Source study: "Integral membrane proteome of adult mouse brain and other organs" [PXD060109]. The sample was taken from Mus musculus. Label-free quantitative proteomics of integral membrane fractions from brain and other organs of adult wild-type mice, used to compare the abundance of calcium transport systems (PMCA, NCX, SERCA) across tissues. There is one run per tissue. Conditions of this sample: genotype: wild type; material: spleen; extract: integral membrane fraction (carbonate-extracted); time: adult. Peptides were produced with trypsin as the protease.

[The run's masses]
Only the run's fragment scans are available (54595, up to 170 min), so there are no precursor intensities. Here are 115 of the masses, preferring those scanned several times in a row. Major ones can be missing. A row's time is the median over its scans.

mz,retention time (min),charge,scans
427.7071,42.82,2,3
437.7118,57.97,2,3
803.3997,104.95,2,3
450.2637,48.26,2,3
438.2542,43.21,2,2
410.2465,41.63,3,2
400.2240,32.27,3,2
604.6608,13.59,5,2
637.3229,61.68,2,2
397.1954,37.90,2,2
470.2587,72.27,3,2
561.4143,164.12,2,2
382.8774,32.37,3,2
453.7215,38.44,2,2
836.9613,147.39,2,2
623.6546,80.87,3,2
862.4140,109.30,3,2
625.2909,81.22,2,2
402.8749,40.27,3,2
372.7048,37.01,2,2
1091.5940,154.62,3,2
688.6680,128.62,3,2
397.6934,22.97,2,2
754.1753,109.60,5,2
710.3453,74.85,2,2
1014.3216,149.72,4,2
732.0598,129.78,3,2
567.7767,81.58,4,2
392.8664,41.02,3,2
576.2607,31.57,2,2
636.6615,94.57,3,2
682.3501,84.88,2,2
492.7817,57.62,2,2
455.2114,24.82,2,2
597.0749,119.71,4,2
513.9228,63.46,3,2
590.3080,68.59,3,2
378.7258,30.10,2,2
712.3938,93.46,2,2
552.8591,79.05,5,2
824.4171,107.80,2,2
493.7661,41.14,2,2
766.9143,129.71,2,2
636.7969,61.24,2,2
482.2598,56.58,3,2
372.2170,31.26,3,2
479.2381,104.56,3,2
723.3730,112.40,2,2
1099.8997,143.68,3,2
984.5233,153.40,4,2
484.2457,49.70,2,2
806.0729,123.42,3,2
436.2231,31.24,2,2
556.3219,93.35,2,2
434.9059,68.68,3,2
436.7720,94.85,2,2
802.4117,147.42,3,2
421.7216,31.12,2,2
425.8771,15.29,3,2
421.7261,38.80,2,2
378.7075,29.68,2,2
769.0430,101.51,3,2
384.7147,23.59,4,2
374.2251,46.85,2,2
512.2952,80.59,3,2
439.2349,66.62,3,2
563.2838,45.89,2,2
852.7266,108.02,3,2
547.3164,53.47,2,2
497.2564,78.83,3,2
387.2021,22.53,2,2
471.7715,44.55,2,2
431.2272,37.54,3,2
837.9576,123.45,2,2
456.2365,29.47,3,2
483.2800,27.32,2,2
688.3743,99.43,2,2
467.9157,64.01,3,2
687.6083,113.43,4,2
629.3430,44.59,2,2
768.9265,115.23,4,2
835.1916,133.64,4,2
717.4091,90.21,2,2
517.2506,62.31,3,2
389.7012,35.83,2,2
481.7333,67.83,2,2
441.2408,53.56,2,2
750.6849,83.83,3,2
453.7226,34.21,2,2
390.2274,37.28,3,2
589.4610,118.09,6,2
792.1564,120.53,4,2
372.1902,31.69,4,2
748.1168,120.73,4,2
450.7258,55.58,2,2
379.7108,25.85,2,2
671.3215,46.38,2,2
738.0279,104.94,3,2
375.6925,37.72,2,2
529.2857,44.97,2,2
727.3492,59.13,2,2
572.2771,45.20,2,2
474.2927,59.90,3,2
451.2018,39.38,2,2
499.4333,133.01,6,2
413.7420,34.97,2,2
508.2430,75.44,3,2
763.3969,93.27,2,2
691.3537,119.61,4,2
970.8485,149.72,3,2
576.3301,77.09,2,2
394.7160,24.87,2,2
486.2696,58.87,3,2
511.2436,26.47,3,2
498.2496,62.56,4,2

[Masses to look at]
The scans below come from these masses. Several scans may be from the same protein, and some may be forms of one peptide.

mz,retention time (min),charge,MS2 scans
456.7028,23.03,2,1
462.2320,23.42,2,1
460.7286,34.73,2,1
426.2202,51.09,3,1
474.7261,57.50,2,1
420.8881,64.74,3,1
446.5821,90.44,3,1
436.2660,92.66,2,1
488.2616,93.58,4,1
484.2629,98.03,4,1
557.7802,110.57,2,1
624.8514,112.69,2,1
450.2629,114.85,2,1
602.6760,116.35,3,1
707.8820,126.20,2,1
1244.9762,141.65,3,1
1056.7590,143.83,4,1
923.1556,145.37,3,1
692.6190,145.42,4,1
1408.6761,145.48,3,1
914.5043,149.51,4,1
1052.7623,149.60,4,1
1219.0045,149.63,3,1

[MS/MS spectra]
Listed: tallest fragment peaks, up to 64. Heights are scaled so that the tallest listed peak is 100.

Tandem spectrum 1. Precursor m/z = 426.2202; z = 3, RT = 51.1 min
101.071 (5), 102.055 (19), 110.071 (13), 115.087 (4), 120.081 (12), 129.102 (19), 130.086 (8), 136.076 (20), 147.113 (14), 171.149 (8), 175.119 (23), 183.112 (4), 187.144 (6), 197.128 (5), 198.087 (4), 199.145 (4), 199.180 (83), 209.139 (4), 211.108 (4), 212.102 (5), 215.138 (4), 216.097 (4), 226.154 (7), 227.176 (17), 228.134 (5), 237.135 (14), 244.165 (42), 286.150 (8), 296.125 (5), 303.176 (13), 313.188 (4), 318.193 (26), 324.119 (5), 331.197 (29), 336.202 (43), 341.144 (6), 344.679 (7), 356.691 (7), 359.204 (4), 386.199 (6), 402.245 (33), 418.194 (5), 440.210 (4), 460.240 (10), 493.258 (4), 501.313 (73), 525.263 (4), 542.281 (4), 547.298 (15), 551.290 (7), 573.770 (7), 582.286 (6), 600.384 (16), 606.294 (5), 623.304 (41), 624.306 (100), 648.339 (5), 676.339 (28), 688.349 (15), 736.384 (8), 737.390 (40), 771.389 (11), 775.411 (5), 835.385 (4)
Annotation: 110.071 -> immonium H, 136.076 -> immonium Y, 175.119 -> y1, 211.108 -> b2-NH3, 228.134 -> b2, 344.679 -> y5++, 386.199 -> y6-CH4SO++, 418.194 -> y6++, 525.263 -> y8++, 551.290 -> y4, 573.770 -> y9-NH3++, 582.286 -> y9++, 688.349 -> y5, 771.389 -> y6-CH4SO, 835.385 -> y6
Assignment: INTLM(ox)HYNVR [90%]
Likely co-fragmented peptide: HVVPNEVVVQR (3+, m/z 425.91): 237.135 -> b2, 303.176 -> y2, 336.202 -> b3, 402.245 -> y3, 501.313 -> y4, 547.298 -> b5, 600.384 -> y5, 676.339 -> b6, 775.411 -> b7

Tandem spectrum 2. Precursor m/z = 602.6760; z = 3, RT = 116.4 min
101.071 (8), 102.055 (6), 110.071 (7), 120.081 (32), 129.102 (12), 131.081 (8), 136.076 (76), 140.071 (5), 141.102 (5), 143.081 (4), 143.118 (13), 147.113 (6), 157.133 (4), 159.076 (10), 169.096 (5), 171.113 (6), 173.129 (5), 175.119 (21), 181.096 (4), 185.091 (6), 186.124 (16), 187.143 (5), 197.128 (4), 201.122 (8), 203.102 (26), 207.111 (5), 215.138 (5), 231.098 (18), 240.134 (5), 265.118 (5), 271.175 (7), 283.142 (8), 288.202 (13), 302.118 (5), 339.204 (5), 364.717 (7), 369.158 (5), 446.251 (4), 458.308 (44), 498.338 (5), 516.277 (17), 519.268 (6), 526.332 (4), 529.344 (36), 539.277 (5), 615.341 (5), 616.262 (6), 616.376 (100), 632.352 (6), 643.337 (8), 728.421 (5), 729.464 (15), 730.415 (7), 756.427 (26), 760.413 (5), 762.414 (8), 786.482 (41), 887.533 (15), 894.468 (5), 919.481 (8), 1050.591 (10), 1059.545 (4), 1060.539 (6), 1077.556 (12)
Annotation: 102.055 -> immonium E, 131.081 -> int TG-CO, 136.076 -> immonium Y, 143.118 -> int GL-CO, 159.076 -> int TG, 171.113 -> int GL, 173.129 -> int LS-CO, 175.119 -> y1, 201.122 -> int LS, 203.102 -> a2, 231.098 -> b2, 265.118 -> int YT, 271.175 -> y2-NH3, 288.202 -> y2, 458.308 -> y4, 529.344 -> y5, 539.277 -> b10++, 615.341 -> a6, 616.376 -> y6, 643.337 -> b6, 729.464 -> y7, 756.427 -> b7, 786.482 -> y8, 887.533 -> y9, 919.481 -> b8, 1050.591 -> y10, 1059.545 -> b10-H2O, 1060.539 -> b10-NH3, 1077.556 -> b10
Assignment: TEGLK(cam)GIYTGLSAGLLR [65%]

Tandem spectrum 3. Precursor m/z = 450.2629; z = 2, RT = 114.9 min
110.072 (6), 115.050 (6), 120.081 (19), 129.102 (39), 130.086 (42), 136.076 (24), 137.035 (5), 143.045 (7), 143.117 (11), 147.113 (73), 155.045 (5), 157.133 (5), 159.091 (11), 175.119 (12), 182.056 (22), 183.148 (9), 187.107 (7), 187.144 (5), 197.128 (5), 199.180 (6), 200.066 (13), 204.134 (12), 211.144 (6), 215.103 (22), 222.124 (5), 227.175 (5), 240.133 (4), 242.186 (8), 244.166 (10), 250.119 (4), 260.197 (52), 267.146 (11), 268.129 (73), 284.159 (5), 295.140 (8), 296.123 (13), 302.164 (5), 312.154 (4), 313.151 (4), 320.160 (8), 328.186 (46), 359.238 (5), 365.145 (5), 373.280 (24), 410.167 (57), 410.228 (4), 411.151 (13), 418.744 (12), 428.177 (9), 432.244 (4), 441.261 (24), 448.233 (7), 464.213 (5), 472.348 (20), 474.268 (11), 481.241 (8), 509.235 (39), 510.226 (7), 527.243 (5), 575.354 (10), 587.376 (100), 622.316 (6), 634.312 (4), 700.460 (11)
Annotation: 115.050 -> a1, 129.102 -> y1-H2O, 130.086 -> y1-NH3, 143.045 -> b1, 147.113 -> y1, 182.056 -> b2-H2O, 187.107 -> int DV-CO, 199.180 -> int LL-CO, 200.066 -> b2, 215.103 -> int DV, 227.175 -> int LL, 242.186 -> y2-H2O, 260.197 -> y2, 295.140 -> b3-H2O, 296.123 -> b3-NH3, 313.151 -> b3, 328.186 -> int LDV, 373.280 -> y3, 410.167 -> b4-H2O, 411.151 -> b4-NH3, 428.177 -> b4, 441.261 -> precursor-H2O++, 472.348 -> y4, 509.235 -> b5-H2O, 527.243 -> b5, 587.376 -> y5, 622.316 -> b6-H2O, 700.460 -> y6
Assignment: (fo)-NGLDVLLK [70%]

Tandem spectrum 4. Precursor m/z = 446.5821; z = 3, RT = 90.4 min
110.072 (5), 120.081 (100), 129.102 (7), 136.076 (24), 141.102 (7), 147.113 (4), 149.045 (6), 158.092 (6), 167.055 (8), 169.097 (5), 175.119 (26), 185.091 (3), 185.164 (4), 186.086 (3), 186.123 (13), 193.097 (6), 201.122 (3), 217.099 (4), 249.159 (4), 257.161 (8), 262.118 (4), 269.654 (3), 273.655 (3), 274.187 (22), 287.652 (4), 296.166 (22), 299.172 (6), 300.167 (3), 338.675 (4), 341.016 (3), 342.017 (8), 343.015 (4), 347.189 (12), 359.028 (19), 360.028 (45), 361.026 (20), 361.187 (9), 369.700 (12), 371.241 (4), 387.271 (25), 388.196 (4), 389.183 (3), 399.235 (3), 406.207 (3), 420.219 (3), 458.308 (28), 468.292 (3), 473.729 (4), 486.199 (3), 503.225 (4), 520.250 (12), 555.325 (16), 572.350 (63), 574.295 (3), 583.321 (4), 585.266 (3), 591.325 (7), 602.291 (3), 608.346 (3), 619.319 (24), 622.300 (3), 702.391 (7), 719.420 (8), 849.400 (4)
Annotation: 120.081 -> immonium F, 136.076 -> immonium Y, 158.092 -> y1-NH3, 175.119 -> y1, 186.086 -> int NA, 257.161 -> y2-NH3, 262.118 -> int FN, 274.187 -> y2, 299.172 -> int NAL, 361.187 -> int NVF, 387.271 -> y3, 388.196 -> b3-H2O, 389.183 -> b3-NH3, 406.207 -> b3, 458.308 -> y4, 503.225 -> b4-NH3, 520.250 -> b4, 555.325 -> y5-NH3, 572.350 -> y5, 591.325 -> a5, 602.291 -> b5-NH3, 619.319 -> b5, 702.391 -> y6-NH3, 719.420 -> y6
Assignment: (cam)-GYKNVFNALVR [45%]; else GYK(cam)NVFNALVR [30%]
The fragments leave the site open.

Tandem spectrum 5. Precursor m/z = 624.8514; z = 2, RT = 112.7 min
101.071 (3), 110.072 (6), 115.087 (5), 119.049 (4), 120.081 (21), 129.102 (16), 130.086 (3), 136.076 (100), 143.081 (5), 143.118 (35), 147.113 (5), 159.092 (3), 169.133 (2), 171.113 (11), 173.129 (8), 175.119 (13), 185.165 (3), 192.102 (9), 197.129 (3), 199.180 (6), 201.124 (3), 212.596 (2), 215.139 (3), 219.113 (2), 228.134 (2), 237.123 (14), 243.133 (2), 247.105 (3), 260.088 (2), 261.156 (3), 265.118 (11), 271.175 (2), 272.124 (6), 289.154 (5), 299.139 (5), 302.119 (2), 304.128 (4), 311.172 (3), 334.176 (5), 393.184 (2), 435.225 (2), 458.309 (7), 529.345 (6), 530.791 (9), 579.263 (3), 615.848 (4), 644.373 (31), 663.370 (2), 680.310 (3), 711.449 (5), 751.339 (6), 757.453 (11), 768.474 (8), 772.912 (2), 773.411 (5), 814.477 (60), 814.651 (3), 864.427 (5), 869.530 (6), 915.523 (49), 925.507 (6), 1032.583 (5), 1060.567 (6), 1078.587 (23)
Annotation: 136.076 -> immonium Y, 143.118 -> a2, 171.113 -> b2, 175.119 -> y1, 237.123 -> int YT-CO, 247.105 -> int YT-H2O, 265.118 -> int YT, 271.175 -> y2-NH3, 334.176 -> b3, 435.225 -> b4, 458.309 -> y4, 529.345 -> y5, 530.791 -> y10-H2O++, 615.848 -> precursor-H2O++, 644.373 -> y6, 757.453 -> y7, 814.477 -> y8, 915.523 -> y9, 1078.587 -> y10
Assignment: GIYTGLS(fo)AGLLR [90%]

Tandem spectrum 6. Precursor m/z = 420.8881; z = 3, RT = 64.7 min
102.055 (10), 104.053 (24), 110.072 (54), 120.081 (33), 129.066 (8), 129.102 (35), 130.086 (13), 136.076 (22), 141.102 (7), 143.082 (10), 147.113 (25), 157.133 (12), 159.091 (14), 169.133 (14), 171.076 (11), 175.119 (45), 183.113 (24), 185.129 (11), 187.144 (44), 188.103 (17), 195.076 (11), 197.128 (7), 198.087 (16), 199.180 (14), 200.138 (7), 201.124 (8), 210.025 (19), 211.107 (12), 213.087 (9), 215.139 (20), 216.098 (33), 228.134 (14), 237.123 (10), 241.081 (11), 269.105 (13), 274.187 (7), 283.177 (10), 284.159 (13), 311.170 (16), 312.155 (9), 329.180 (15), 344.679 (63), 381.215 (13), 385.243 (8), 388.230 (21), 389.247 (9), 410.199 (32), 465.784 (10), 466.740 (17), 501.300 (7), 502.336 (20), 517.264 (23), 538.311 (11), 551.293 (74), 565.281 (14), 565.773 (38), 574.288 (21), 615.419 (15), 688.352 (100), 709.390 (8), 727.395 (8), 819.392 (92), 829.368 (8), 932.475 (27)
Against scan 1, the neutral mass is about 16.00 Da lighter. Recurring here: scan 1's b2, y1, y4, y5 and y5++. Shifted by that mass, divided by the ion's charge: scan 1's y6 to 819.392, y6++ to 410.199, y8++ to 517.264, y9++ to 574.288.
Annotation: 104.053 -> immonium M, 110.072 -> immonium H, 136.076 -> immonium Y, 175.119 -> y1, 187.144 -> int TL-CO, 188.103 -> int NT-CO, 197.128 -> int TL-H2O, 198.087 -> int NT-H2O, 200.138 -> a2, 211.107 -> b2-NH3, 215.139 -> int TL, 216.098 -> int NT, 228.134 -> b2, 269.105 -> int MH, 274.187 -> y2, 311.170 -> b3-H2O, 312.155 -> b3-NH3, 329.180 -> b3, 344.679 -> y5++, 388.230 -> y3, 410.199 -> y6++, 466.740 -> y7++, 517.264 -> y8++, 551.293 -> y4, 565.281 -> y9-H2O++, 565.773 -> y9-NH3++, 574.288 -> y9++, 688.352 -> y5, 819.392 -> y6, 932.475 -> y7
Assignment: INTLMHYNVR [99%]

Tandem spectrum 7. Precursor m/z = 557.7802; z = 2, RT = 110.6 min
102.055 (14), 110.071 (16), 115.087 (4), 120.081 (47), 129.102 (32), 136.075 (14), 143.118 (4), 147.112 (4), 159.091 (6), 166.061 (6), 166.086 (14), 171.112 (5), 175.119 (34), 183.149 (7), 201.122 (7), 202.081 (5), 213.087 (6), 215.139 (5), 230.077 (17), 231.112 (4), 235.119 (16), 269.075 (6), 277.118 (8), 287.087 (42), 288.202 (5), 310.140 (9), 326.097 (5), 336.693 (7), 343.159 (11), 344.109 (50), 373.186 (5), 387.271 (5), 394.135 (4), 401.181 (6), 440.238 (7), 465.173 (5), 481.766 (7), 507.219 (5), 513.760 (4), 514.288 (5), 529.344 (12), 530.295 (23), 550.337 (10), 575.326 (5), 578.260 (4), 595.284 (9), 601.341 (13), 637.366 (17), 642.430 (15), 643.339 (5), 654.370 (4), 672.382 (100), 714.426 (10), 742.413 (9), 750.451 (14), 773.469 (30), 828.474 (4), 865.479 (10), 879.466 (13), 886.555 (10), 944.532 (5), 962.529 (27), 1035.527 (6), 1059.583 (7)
Annotation: 102.055 -> immonium E, 159.091 -> immonium W, 175.119 -> y1, 269.075 -> b2-H2O, 287.087 -> b2, 326.097 -> b3-H2O, 336.693 -> y5++, 344.109 -> b3, 575.326 -> y4, 654.370 -> y5-H2O, 672.382 -> y5, 828.474 -> y7
Assignment: (fo)-EEGVPTLWR [80%]

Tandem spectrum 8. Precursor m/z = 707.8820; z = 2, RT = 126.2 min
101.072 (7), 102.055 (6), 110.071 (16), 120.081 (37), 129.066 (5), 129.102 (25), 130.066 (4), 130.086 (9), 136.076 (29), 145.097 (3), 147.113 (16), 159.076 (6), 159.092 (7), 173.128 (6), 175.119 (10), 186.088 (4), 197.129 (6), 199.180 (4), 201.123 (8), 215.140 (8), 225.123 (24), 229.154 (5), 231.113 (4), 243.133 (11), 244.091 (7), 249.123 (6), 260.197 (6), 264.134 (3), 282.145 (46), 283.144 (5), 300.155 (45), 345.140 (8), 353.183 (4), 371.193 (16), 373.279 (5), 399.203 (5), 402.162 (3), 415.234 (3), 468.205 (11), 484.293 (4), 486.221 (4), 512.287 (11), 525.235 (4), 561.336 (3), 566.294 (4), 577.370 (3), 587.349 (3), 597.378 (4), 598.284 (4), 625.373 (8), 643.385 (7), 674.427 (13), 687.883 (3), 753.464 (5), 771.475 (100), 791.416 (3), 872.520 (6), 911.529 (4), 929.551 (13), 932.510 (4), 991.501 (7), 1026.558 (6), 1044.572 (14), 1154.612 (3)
Annotation: 101.072 -> int GA-CO, 120.081 -> immonium F, 129.066 -> int GA, 129.102 -> y1-H2O, 130.086 -> y1-NH3, 147.113 -> y1, 159.076 -> int TG, 215.140 -> a2, 225.123 -> b2-H2O, 243.133 -> b2, 244.091 -> int GAD, 260.197 -> y2, 282.145 -> b3-H2O, 300.155 -> b3, 345.140 -> int TGAD, 353.183 -> b4-H2O, 371.193 -> b4, 373.279 -> y3, 399.203 -> int PPGF, 415.234 -> int PGFL, 468.205 -> b5-H2O, 486.221 -> b5, 512.287 -> int PPGFL, 525.235 -> b6-H2O, 577.370 -> y5, 625.373 -> int PPGFLL, 674.427 -> y6, 771.475 -> y7, 872.520 -> y8, 911.529 -> y9-H2O, 929.551 -> y9, 1026.558 -> y10-H2O, 1044.572 -> y10, 1154.612 -> y12-H2O
Assignment: (fo)-LTGADGTPPGFLLK [85%]

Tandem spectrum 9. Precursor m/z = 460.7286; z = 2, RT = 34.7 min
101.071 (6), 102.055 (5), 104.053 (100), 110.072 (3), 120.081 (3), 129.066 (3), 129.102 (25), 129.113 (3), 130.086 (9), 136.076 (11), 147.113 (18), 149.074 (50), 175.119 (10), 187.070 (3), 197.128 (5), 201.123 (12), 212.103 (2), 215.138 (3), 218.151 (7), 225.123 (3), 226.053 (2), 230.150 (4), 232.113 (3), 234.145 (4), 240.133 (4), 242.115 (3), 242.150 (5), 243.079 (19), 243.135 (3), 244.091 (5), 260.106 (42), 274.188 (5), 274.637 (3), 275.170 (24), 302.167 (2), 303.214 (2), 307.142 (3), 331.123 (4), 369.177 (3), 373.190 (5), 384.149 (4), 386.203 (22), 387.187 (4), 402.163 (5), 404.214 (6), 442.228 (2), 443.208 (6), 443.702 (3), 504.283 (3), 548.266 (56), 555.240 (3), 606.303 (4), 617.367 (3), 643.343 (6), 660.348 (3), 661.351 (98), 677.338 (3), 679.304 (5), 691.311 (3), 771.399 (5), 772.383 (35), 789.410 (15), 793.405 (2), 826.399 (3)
Annotation: 101.071 -> immonium Q, 102.055 -> immonium E, 104.053 -> immonium M, 129.066 -> int GA, 129.102 -> y1-H2O, 130.086 -> y1-NH3, 147.113 -> y1, 187.070 -> int GE, 201.123 -> y2-NH3, 218.151 -> y2, 232.113 -> a2, 242.150 -> int QL, 243.079 -> b2-NH3, 244.091 -> int GEG, 260.106 -> b2, 274.637 -> y6++, 275.170 -> y3, 331.123 -> int SGEG, 373.190 -> b3, 386.203 -> y4-H2O, 387.187 -> y4-NH3, 404.214 -> y4, 548.266 -> y6, 643.343 -> y7-H2O, 661.351 -> y7, 771.399 -> y8-H2O, 772.383 -> y8-NH3, 789.410 -> y8
Assignment: MQLSGEGAK [99%]

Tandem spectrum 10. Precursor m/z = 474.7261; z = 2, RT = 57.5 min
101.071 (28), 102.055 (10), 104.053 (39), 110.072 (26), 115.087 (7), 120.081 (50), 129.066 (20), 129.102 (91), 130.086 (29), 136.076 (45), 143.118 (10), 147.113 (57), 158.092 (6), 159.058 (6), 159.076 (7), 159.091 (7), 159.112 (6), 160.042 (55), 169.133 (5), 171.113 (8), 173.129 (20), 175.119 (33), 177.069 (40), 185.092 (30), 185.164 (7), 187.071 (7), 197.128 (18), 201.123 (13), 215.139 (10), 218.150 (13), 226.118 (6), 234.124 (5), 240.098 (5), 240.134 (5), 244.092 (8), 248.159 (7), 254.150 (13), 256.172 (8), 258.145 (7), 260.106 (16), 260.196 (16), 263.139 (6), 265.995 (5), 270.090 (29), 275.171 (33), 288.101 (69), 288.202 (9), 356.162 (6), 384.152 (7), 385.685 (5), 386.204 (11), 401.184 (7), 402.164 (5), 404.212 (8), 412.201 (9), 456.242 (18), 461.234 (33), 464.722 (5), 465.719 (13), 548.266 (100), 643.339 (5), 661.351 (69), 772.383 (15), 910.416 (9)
Against scan 9, the neutral mass is about 28.00 Da heavier. Recurring here: that scan's y1, y2, y3, y4, y6 and y7. Moved by the same mass: scan 9's b2 to 288.101, b3 to 401.184.
Annotation: 101.071 -> immonium Q, 102.055 -> immonium E, 104.053 -> immonium M, 129.066 -> int GA, 129.102 -> y1-H2O, 130.086 -> y1-NH3, 147.113 -> y1, 159.076 -> int GE-CO, 160.042 -> b1, 187.071 -> int GE, 201.123 -> y2-NH3, 218.150 -> y2, 244.092 -> int GEG, 258.145 -> y3-NH3, 260.106 -> a2, 270.090 -> b2-H2O, 275.171 -> y3, 288.101 -> b2, 386.204 -> y4-H2O, 401.184 -> b3, 404.212 -> y4, 461.234 -> y5, 465.719 -> precursor-H2O++, 548.266 -> y6, 643.339 -> y7-H2O, 661.351 -> y7, 772.383 -> y8-NH3
Assignment: (fo)-MQLSGEGAK [90%]

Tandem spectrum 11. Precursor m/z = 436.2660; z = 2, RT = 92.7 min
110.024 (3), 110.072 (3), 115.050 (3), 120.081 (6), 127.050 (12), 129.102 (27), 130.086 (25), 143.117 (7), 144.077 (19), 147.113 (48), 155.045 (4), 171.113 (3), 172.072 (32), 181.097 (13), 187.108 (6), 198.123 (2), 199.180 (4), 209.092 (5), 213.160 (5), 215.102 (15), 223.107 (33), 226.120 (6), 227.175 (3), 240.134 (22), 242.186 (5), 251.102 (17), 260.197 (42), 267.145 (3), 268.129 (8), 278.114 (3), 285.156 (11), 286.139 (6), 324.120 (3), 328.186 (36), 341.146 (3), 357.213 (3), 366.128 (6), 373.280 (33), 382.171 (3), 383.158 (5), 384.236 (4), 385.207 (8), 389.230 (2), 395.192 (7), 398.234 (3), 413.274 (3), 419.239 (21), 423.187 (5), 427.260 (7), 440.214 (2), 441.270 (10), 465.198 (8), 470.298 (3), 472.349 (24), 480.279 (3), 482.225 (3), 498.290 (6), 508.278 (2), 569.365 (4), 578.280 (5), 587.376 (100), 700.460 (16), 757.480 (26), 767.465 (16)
Annotation: 129.102 -> y1-H2O, 130.086 -> y1-NH3, 143.117 -> int GL-CO, 144.077 -> a2, 147.113 -> y1, 155.045 -> b2-NH3, 171.113 -> int GL, 172.072 -> b2, 187.108 -> int DV-CO, 199.180 -> int LL-CO, 213.160 -> int VL, 215.102 -> int DV, 227.175 -> int LL, 242.186 -> y2-H2O, 260.197 -> y2, 267.145 -> b3-H2O, 268.129 -> b3-NH3, 285.156 -> b3, 286.139 -> int GLD, 328.186 -> int LDV, 373.280 -> y3, 382.171 -> b4-H2O, 383.158 -> b4-NH3, 385.207 -> int GLDV, 427.260 -> precursor-H2O++, 441.270 -> int LDVL, 472.349 -> y4, 482.225 -> b5-NH3, 569.365 -> y5-H2O, 587.376 -> y5, 700.460 -> y6, 757.480 -> y7
Assignment: NGLDVLLK [99%]

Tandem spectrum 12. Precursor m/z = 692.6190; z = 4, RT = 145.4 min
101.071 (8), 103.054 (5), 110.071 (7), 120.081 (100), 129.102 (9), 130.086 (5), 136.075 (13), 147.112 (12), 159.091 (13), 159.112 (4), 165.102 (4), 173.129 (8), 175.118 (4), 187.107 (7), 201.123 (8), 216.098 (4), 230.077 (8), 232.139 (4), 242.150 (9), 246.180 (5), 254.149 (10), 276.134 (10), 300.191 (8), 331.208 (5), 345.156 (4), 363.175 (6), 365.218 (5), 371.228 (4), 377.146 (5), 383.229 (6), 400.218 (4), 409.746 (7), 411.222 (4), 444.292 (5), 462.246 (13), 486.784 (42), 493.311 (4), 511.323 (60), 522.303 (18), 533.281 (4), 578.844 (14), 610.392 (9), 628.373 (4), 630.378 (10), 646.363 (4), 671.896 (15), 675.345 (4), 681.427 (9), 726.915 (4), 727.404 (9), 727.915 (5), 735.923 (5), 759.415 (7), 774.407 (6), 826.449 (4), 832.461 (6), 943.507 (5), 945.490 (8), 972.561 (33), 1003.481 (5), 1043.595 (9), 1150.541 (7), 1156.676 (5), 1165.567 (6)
Annotation: 101.071 -> immonium Q, 110.071 -> immonium H, 120.081 -> immonium F, 129.102 -> y1-H2O, 130.086 -> y1-NH3, 147.112 -> y1, 159.112 -> y3++, 187.107 -> int SV, 216.098 -> int QS, 230.077 -> int DN, 242.150 -> int LQ, 246.180 -> y2, 254.149 -> b3-H2O, 276.134 -> int QF, 300.191 -> y3-NH3, 363.175 -> int APGH, 365.218 -> int AVPP, 371.228 -> int SVLA, 377.146 -> int DNF, 400.218 -> b4, 409.746 -> y8++, 462.246 -> int PGHAV, 486.784 -> y10++, 511.323 -> y5, 522.303 -> y11++, 578.844 -> y12++, 610.392 -> y6, 628.373 -> y13++, 671.896 -> y14++, 675.345 -> b6, 681.427 -> y7, 726.915 -> y15-H2O++, 727.404 -> y15-NH3++, 735.923 -> y15++, 774.407 -> b7, 972.561 -> y10, 1003.481 -> b9, 1043.595 -> y11, 1150.541 -> b10, 1156.676 -> y12
Assignment: GTLQQFVDNFFQSVLAPGHAVPPAVK [99%]

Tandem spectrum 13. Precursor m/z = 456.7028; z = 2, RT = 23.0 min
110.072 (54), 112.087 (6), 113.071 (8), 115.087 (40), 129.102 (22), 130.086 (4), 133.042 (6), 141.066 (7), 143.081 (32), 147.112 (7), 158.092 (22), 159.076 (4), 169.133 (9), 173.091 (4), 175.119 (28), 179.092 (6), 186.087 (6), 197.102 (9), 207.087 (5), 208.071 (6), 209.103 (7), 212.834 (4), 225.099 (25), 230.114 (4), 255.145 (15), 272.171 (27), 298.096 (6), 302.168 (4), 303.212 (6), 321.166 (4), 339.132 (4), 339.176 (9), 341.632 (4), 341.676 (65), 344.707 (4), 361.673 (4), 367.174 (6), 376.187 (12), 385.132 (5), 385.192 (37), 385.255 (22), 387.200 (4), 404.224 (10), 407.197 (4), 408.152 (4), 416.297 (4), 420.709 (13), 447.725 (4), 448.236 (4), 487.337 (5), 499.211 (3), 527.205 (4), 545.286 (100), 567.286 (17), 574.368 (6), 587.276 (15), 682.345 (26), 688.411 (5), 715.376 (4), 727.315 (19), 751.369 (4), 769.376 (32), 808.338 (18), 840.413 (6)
Annotation: 112.087 -> immonium R-NH3, 133.042 -> immonium C(cam), 158.092 -> a2, 175.119 -> y1, 186.087 -> b2, 387.200 -> y4-NH3, 404.224 -> y4, 567.286 -> y5, 727.315 -> y6
Assignment: NAC(cam)YTGAR [90%]
Likely co-fragmented peptide: AASHC(cam)LPR (2+, m/z 456.23): 143.081 -> b2, 230.114 -> b3, 272.171 -> y2, 367.174 -> b4, 385.255 -> y3, 527.205 -> b5, 545.286 -> y4, 682.345 -> y5, 769.376 -> y6, 840.413 -> y7

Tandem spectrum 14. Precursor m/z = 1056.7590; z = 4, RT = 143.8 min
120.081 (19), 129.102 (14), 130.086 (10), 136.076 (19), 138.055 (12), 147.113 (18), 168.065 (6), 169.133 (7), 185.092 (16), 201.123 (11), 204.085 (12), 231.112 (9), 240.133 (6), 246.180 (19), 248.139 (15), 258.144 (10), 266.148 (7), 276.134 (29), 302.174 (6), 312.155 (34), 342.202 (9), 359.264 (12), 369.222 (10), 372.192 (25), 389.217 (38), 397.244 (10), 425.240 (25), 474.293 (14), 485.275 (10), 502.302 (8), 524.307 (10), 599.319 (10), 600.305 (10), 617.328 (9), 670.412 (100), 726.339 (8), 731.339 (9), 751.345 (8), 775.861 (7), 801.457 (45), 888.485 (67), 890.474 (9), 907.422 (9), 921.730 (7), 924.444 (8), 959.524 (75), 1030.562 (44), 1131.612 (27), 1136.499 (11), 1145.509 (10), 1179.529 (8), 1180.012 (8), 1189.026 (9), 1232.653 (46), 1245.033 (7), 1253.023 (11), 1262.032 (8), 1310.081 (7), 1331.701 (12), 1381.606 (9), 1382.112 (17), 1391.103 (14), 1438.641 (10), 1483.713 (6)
Annotation: 120.081 -> immonium F, 129.102 -> y1-H2O, 130.086 -> y1-NH3, 136.076 -> immonium Y, 147.113 -> y1, 201.123 -> int IS, 240.133 -> int ISG-H2O, 246.180 -> y2, 248.139 -> a2, 258.144 -> int ISG, 276.134 -> b2, 312.155 -> int PVD, 342.202 -> int LLD, 359.264 -> y3, 372.192 -> b3-NH3, 389.217 -> b3, 425.240 -> int PVDI, 474.293 -> y4, 485.275 -> b4-NH3, 502.302 -> b4, 524.307 -> int PVDIV, 599.319 -> b5-H2O, 600.305 -> b5-NH3, 617.328 -> b5, 670.412 -> y6, 801.457 -> y7, 888.485 -> y8, 907.422 -> b8-NH3, 924.444 -> b8, 959.524 -> y9, 1030.562 -> y10, 1131.612 -> y11, 1136.499 -> b19-NH3++, 1179.529 -> b20-H2O++, 1180.012 -> b20-NH3++, 1232.653 -> y12, 1253.023 -> b21-H2O++, 1262.032 -> b21++, 1310.081 -> b22-NH3++, 1381.606 -> b24-H2O++, 1382.112 -> b24-NH3++, 1438.641 -> b25-NH3++
Assignment: QFLLDSGYFSDNILC(cam)HFC(cam)ASM(ox)ISGLVTTAASMPVDIVK [90%]

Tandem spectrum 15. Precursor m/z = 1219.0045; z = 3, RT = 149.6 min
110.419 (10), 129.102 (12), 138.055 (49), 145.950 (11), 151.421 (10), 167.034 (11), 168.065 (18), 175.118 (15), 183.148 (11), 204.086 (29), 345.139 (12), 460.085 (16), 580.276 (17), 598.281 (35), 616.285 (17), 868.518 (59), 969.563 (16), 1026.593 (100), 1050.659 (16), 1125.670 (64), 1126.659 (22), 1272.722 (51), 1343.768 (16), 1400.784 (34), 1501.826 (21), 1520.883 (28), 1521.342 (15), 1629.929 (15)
Annotation: 175.118 -> y1, 345.139 -> int TGAD, 598.281 -> b7-H2O, 616.285 -> b7, 868.518 -> y8, 969.563 -> y9, 1026.593 -> y10, 1125.670 -> y11, 1272.722 -> y12, 1343.768 -> y13, 1400.784 -> y14, 1501.826 -> y15
Assignment: LTGADGTPPGFLLKALIGMTAGATGAFVGTPAEVALIR [90%]

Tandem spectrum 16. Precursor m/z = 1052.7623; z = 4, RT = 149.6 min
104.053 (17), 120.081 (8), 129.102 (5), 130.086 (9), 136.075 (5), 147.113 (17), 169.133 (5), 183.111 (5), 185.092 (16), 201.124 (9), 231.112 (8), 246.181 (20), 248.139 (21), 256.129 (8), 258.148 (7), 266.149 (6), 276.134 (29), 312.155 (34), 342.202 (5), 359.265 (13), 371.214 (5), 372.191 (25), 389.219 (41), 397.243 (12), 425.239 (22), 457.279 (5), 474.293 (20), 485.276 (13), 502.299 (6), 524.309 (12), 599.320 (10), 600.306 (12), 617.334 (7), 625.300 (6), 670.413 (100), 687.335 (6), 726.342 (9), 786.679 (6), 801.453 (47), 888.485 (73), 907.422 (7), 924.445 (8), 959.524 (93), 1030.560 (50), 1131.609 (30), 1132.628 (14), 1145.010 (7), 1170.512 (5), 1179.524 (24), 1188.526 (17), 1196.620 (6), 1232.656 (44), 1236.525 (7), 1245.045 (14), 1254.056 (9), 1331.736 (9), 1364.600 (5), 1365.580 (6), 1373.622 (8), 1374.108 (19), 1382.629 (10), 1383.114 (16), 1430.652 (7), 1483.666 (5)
Against scan 14, this peptide measures about 15.99 Da lighter. Recurring here: that scan's y4, y6, y7, y8, y9, y10, y11 and y12. Shifted by that mass, divided by the ion's charge: that scan's b21++ to 1254.056.
Annotation: 104.053 -> immonium M, 120.081 -> immonium F, 129.102 -> y1-H2O, 130.086 -> y1-NH3, 136.075 -> immonium Y, 147.113 -> y1, 183.111 -> int IS-H2O, 201.124 -> int IS, 246.181 -> y2, 248.139 -> a2, 276.134 -> b2, 312.155 -> int PVD, 342.202 -> int LLD, 359.265 -> y3, 372.191 -> b3-NH3, 389.219 -> b3, 425.239 -> int PVDI, 474.293 -> y4, 485.276 -> b4-NH3, 502.299 -> b4, 524.309 -> int PVDIV, 599.320 -> b5-H2O, 600.306 -> b5-NH3, 617.334 -> b5, 670.413 -> y6, 687.335 -> b6-NH3, 801.453 -> y7, 888.485 -> y8, 907.422 -> b8-NH3, 924.445 -> b8, 959.524 -> y9, 1030.560 -> y10, 1131.609 -> y11, 1145.010 -> b19++, 1179.524 -> b20-H2O++, 1188.526 -> b20++, 1232.656 -> y12, 1245.045 -> b21-H2O++, 1254.056 -> b21++, 1331.736 -> y13, 1374.108 -> b24-NH3++, 1430.652 -> b25-NH3++, 1483.666 -> b13-NH3
Assignment: QFLLDSGYFSDNILC(cam)HFC(cam)ASMISGLVTTAASMPVDIVK [99%]

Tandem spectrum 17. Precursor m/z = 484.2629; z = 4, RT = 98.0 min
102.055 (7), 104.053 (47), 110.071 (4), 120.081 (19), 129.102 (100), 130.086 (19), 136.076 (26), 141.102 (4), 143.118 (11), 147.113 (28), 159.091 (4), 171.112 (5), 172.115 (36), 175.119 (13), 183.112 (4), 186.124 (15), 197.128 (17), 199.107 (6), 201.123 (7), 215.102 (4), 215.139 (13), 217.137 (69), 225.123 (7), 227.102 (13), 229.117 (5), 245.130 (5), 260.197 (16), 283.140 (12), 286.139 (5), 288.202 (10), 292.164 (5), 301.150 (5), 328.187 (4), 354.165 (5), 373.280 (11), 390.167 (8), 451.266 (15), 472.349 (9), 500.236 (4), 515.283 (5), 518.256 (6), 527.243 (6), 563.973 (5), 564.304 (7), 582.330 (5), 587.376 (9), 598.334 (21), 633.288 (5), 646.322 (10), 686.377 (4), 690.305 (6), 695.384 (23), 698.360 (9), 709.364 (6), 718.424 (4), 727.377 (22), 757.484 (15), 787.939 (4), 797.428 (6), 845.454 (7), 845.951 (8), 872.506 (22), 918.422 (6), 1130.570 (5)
Against scan 11, this peptide measures about 1062.51 Da heavier. Recurring here: scan 11's y1, y2, y3, y4, y5 and y7.
Annotation: 102.055 -> immonium E, 104.053 -> immonium M, 129.102 -> y1-H2O, 130.086 -> y1-NH3, 136.076 -> immonium Y, 147.113 -> y1, 217.137 -> a2, 245.130 -> b2, 260.197 -> y2, 286.139 -> int IDG, 301.150 -> int DGK, 328.187 -> int LDV, 373.280 -> y3, 390.167 -> int PEY, 472.349 -> y4, 518.256 -> int KPEY, 563.973 -> y15+++, 564.304 -> y15+++ M+1, 587.376 -> y5, 633.288 -> int PEYKN(deam), 686.377 -> y12-H2O++, 690.305 -> int PEYKN(deam)G, 695.384 -> y12++, 757.484 -> y7, 787.939 -> y14++, 845.454 -> y15++, 845.951 -> y15++ M+1, 872.506 -> y8
Assignment: MIDGKPEYKN(deam)GLDVLLK [99%]

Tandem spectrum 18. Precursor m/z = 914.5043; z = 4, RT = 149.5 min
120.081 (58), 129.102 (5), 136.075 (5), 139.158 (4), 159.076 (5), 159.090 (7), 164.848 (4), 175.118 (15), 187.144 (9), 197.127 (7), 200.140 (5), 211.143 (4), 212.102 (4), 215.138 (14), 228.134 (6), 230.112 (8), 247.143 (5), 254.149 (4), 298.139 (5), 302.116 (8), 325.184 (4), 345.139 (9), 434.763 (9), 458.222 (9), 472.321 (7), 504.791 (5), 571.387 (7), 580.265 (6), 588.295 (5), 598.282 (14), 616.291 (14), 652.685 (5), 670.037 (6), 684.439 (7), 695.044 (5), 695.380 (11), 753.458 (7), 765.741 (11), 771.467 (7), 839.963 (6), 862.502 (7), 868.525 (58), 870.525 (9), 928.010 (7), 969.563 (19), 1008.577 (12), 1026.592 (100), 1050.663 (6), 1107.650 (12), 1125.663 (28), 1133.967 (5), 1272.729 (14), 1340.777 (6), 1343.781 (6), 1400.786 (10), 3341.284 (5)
Same neutral mass as scan 15, at another charge and at about the same time. Shared peaks include scan 15's y1, y8, y9, y10, y11, y12, y13 and y14.
Annotation: 120.081 -> immonium F, 159.076 -> int TG, 175.118 -> y1, 187.144 -> a2, 197.127 -> b2-H2O, 200.140 -> int KA, 212.102 -> int TGA-H2O, 215.138 -> b2, 230.112 -> int TGA, 247.143 -> int FV, 254.149 -> b3-H2O, 298.139 -> int PAE, 325.184 -> b4-H2O, 345.139 -> int TGAD, 434.763 -> y8++, 458.222 -> b5, 472.321 -> y4, 504.791 -> y10-H2O++, 571.387 -> y5, 588.295 -> a7, 598.282 -> b7-H2O, 616.291 -> b7, 753.458 -> y7-H2O, 771.467 -> y7, 868.525 -> y8, 969.563 -> y9, 1008.577 -> y10-H2O, 1026.592 -> y10, 1107.650 -> y11-H2O, 1125.663 -> y11, 1272.729 -> y12, 1343.781 -> y13, 1400.786 -> y14
Assignment: LTGADGTPPGFLLKALIGMTAGATGAFVGTPAEVALIR [90%]

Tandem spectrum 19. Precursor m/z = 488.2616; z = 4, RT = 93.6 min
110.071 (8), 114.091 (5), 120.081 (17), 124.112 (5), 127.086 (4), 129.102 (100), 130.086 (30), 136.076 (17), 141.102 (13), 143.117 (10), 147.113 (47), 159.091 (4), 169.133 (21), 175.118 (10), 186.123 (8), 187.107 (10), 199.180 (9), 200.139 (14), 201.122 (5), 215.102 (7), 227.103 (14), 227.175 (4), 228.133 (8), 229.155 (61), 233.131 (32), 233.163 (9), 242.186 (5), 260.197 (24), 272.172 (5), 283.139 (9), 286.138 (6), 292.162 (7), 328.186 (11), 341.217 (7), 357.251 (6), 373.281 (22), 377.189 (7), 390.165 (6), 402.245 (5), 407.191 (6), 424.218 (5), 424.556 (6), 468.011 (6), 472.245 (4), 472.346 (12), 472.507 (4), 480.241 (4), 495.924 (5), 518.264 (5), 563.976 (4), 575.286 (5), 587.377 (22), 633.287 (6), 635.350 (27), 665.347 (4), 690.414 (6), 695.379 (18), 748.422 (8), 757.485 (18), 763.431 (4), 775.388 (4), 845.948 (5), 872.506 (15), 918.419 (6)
Relative to scan 17, the neutral mass is about 15.99 Da heavier. The peaks in common include that scan's y2, y3, y4, y5, y7, y8, y12++ and y15+++.
Annotation: 129.102 -> y1-H2O, 130.086 -> y1-NH3, 136.076 -> immonium Y, 147.113 -> y1, 233.131 -> a2, 242.186 -> y2-H2O, 260.197 -> y2, 286.138 -> int IDG, 328.186 -> int LDV, 373.281 -> y3, 390.165 -> int PEY, 407.191 -> int YKN(deam), 472.346 -> y4, 518.264 -> int KPEY, 563.976 -> y15+++, 587.377 -> y5, 633.287 -> int PEYKN(deam), 695.379 -> y12++, 757.485 -> y7, 872.506 -> y8
Assignment: M(ox)IDGKPEYKN(deam)GLDVLLK [95%]

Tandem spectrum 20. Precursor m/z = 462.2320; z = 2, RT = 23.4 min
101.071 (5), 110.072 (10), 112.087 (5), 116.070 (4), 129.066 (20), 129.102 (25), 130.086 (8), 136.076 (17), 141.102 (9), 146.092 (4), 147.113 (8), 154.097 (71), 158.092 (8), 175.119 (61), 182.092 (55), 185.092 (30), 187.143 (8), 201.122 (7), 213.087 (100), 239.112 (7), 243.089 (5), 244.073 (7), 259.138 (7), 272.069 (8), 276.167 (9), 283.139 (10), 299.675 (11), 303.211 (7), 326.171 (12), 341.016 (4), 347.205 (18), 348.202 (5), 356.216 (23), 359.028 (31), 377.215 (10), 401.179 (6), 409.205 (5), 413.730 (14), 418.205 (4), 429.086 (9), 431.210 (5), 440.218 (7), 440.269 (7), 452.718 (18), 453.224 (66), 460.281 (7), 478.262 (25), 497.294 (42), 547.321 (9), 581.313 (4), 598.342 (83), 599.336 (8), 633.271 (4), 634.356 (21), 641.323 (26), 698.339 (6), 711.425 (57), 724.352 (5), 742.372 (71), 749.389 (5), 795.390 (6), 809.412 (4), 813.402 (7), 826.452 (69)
Annotation: none made
Assignment: not identified

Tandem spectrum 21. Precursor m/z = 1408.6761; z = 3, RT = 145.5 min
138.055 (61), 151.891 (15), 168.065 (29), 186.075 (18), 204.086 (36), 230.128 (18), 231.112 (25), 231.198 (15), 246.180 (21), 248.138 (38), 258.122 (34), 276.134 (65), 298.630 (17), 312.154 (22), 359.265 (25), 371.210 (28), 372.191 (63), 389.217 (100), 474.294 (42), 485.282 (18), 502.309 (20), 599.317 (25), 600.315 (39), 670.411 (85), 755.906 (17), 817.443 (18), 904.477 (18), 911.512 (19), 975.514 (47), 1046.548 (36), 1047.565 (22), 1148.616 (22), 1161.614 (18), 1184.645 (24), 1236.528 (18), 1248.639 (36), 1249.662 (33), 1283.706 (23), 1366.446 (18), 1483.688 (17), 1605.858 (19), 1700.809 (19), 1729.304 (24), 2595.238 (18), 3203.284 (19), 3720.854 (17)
Same neutral mass as scan 14, at another charge, but 2 min later. A modification may sit on another residue here, which would move the fragments between the two sites. Shared peaks include that scan's b2, b3, b4, y2, y3, y4 and y6.
Annotation: 246.180 -> y2, 248.138 -> a2, 258.122 -> b2-H2O, 276.134 -> b2, 312.154 -> int PVD, 359.265 -> y3, 371.210 -> b3-H2O, 372.191 -> b3-NH3, 389.217 -> b3, 474.294 -> y4, 485.282 -> b4-NH3, 502.309 -> b4, 599.317 -> b5-H2O, 670.411 -> y6, 817.443 -> y7, 904.477 -> y8, 911.512 -> y9-CH4SO, 975.514 -> y9, 1046.548 -> y10, 1184.645 -> y12-CH4SO, 1248.639 -> y12, 1483.688 -> b13-NH3
Assignment: QFLLDSGYFSDNILC(cam)HFC(cam)ASMISGLVTTAASM(ox)PVDIVK [90%]

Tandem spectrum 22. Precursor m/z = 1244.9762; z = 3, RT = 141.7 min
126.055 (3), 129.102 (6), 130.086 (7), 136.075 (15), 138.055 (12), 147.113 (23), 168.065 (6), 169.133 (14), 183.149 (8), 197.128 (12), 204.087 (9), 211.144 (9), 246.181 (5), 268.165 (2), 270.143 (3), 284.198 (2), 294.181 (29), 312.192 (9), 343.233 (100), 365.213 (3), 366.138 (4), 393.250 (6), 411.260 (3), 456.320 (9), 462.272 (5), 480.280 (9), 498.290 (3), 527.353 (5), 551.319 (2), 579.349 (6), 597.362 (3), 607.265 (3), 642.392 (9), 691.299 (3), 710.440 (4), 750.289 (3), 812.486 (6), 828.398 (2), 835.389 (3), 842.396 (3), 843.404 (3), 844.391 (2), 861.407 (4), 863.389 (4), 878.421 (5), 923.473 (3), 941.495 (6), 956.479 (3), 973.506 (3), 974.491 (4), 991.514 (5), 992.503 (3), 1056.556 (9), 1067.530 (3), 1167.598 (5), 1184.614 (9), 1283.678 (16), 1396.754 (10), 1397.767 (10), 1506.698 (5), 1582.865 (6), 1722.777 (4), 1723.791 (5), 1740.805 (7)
Annotation: 129.102 -> y1-H2O, 130.086 -> y1-NH3, 136.075 -> immonium Y, 147.113 -> y1, 169.133 -> int PV-CO, 183.149 -> int PL-CO, 197.128 -> int PV, 211.144 -> int PL, 246.181 -> y2, 284.198 -> int GLL, 294.181 -> int PLT-H2O, 312.192 -> int PLT, 343.233 -> y3, 411.260 -> int PLTV, 456.320 -> y4, 462.272 -> y9-H2O++, 498.290 -> int PLTVS, 527.353 -> y5, 597.362 -> int PLTVSV, 607.265 -> b5, 642.392 -> y6, 691.299 -> b6-NH3, 812.486 -> y8, 861.407 -> b8-NH3, 878.421 -> b8, 973.506 -> b9-H2O, 974.491 -> b9-NH3, 991.514 -> b9, 1056.556 -> y10, 1167.598 -> y11-NH3, 1184.614 -> y11, 1283.678 -> y12, 1396.754 -> y13, 1397.767 -> y13 M+1, 1506.698 -> b14, 1582.865 -> y15, 1722.777 -> b16-H2O, 1723.791 -> b16-NH3, 1740.805 -> b16
Assignment: YTLNDTGLLGDDVEYAPLTVSVIVQDEGIDAIPVK [99%]

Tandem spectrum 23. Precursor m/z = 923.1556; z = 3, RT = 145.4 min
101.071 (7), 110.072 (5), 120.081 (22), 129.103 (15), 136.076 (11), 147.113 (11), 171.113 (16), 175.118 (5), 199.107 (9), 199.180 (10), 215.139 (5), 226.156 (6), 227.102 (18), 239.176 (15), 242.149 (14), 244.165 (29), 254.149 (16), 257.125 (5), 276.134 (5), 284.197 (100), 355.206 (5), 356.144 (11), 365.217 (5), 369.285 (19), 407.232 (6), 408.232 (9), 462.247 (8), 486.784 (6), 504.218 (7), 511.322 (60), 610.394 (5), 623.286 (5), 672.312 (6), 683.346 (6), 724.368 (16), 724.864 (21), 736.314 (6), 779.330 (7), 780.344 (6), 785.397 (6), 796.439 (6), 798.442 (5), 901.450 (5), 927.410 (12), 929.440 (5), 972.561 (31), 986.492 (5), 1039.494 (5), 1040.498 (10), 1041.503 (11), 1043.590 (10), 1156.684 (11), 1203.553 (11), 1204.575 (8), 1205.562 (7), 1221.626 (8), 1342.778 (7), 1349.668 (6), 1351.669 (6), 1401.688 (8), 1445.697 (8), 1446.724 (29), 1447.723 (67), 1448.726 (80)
Same neutral mass as scan 12, at another charge and at about the same time. The peaks in common include that scan's y1, y5, y6, y10, y10++, y11 and y12.
Annotation: 101.071 -> immonium Q, 110.072 -> immonium H, 120.081 -> immonium F, 129.103 -> y1-H2O, 147.113 -> y1, 244.165 -> a3, 254.149 -> b3-H2O, 284.197 -> int VLA, 365.217 -> int AVPP, 462.247 -> int PGHAV, 486.784 -> y10++, 511.322 -> y5, 610.394 -> y6, 972.561 -> y10, 1043.590 -> y11, 1156.684 -> y12, 1342.778 -> y14
Assignment: GTLQQFVDNFFQSVLAPGHAVPPAVK [90%]

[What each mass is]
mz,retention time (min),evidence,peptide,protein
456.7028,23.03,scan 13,NAC(cam)YTGAR,Plxnb2
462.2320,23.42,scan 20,unknown,-
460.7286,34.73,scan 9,MQLSGEGAK,Slc25a11
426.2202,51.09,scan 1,INTLM(ox)HYNVR,Plxnb2
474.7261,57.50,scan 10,(fo)-MQLSGEGAK,Slc25a11
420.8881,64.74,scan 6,INTLMHYNVR,Plxnb2
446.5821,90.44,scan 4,(cam)-GYKNVFNALVR (only a guess),"Slc25a11, if the peptide is right"
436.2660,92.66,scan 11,NGLDVLLK,Slc25a11
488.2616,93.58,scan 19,M(ox)IDGKPEYKN(deam)GLDVLLK,Slc25a11
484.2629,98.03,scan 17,MIDGKPEYKN(deam)GLDVLLK,Slc25a11
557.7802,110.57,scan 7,(fo)-EEGVPTLWR (uncertain),"Slc25a11, if the peptide is right"
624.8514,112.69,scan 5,GIYTGLS(fo)AGLLR,Slc25a11
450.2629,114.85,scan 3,(fo)-NGLDVLLK (uncertain),"Slc25a11, if the peptide is right"
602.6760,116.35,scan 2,TEGLK(cam)GIYTGLSAGLLR (uncertain),"Slc25a11, if the peptide is right"
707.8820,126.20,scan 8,(fo)-LTGADGTPPGFLLK,Slc25a11
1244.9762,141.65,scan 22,YTLNDTGLLGDDVEYAPLTVSVIVQDEGIDAIPVK,Plxnb2
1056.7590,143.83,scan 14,QFLLDSGYFSDNILC(cam)HFC(cam)ASM(ox)ISGLVTTAASMPVDIVK,Slc25a11
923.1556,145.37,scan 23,GTLQQFVDNFFQSVLAPGHAVPPAVK,Plxnb2
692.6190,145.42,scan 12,GTLQQFVDNFFQSVLAPGHAVPPAVK,Plxnb2
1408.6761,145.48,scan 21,QFLLDSGYFSDNILC(cam)HFC(cam)ASMISGLVTTAASM(ox)PVDIVK,Slc25a11
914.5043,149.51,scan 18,LTGADGTPPGFLLKALIGMTAGATGAFVGTPAEVALIR,Slc25a11
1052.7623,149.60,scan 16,QFLLDSGYFSDNILC(cam)HFC(cam)ASMISGLVTTAASMPVDIVK,Slc25a11
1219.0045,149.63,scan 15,LTGADGTPPGFLLKALIGMTAGATGAFVGTPAEVALIR,Slc25a11

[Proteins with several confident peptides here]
- Scans 1, 6, 12, 13, 22 and 23: 4 peptides of Plexin-B2 (Plxnb2, B2RXS4). These scans cover residues 329-336, 1450-1484, 1546-1555 and 1634-1659 of its 1842 residues.
- Scans 5, 8, 9, 10, 11, 14, 15, 16, 17, 18, 19 and 21: 7 peptides of Mitochondrial 2-oxoglutarate/malate carrier protein (Slc25a11, Q9CR62). These scans cover residues 49-57, 79-90, 109-146, 207-244 and 252-268 of its 314 residues. Scans 2, 3, 4 and 7 may belong here too.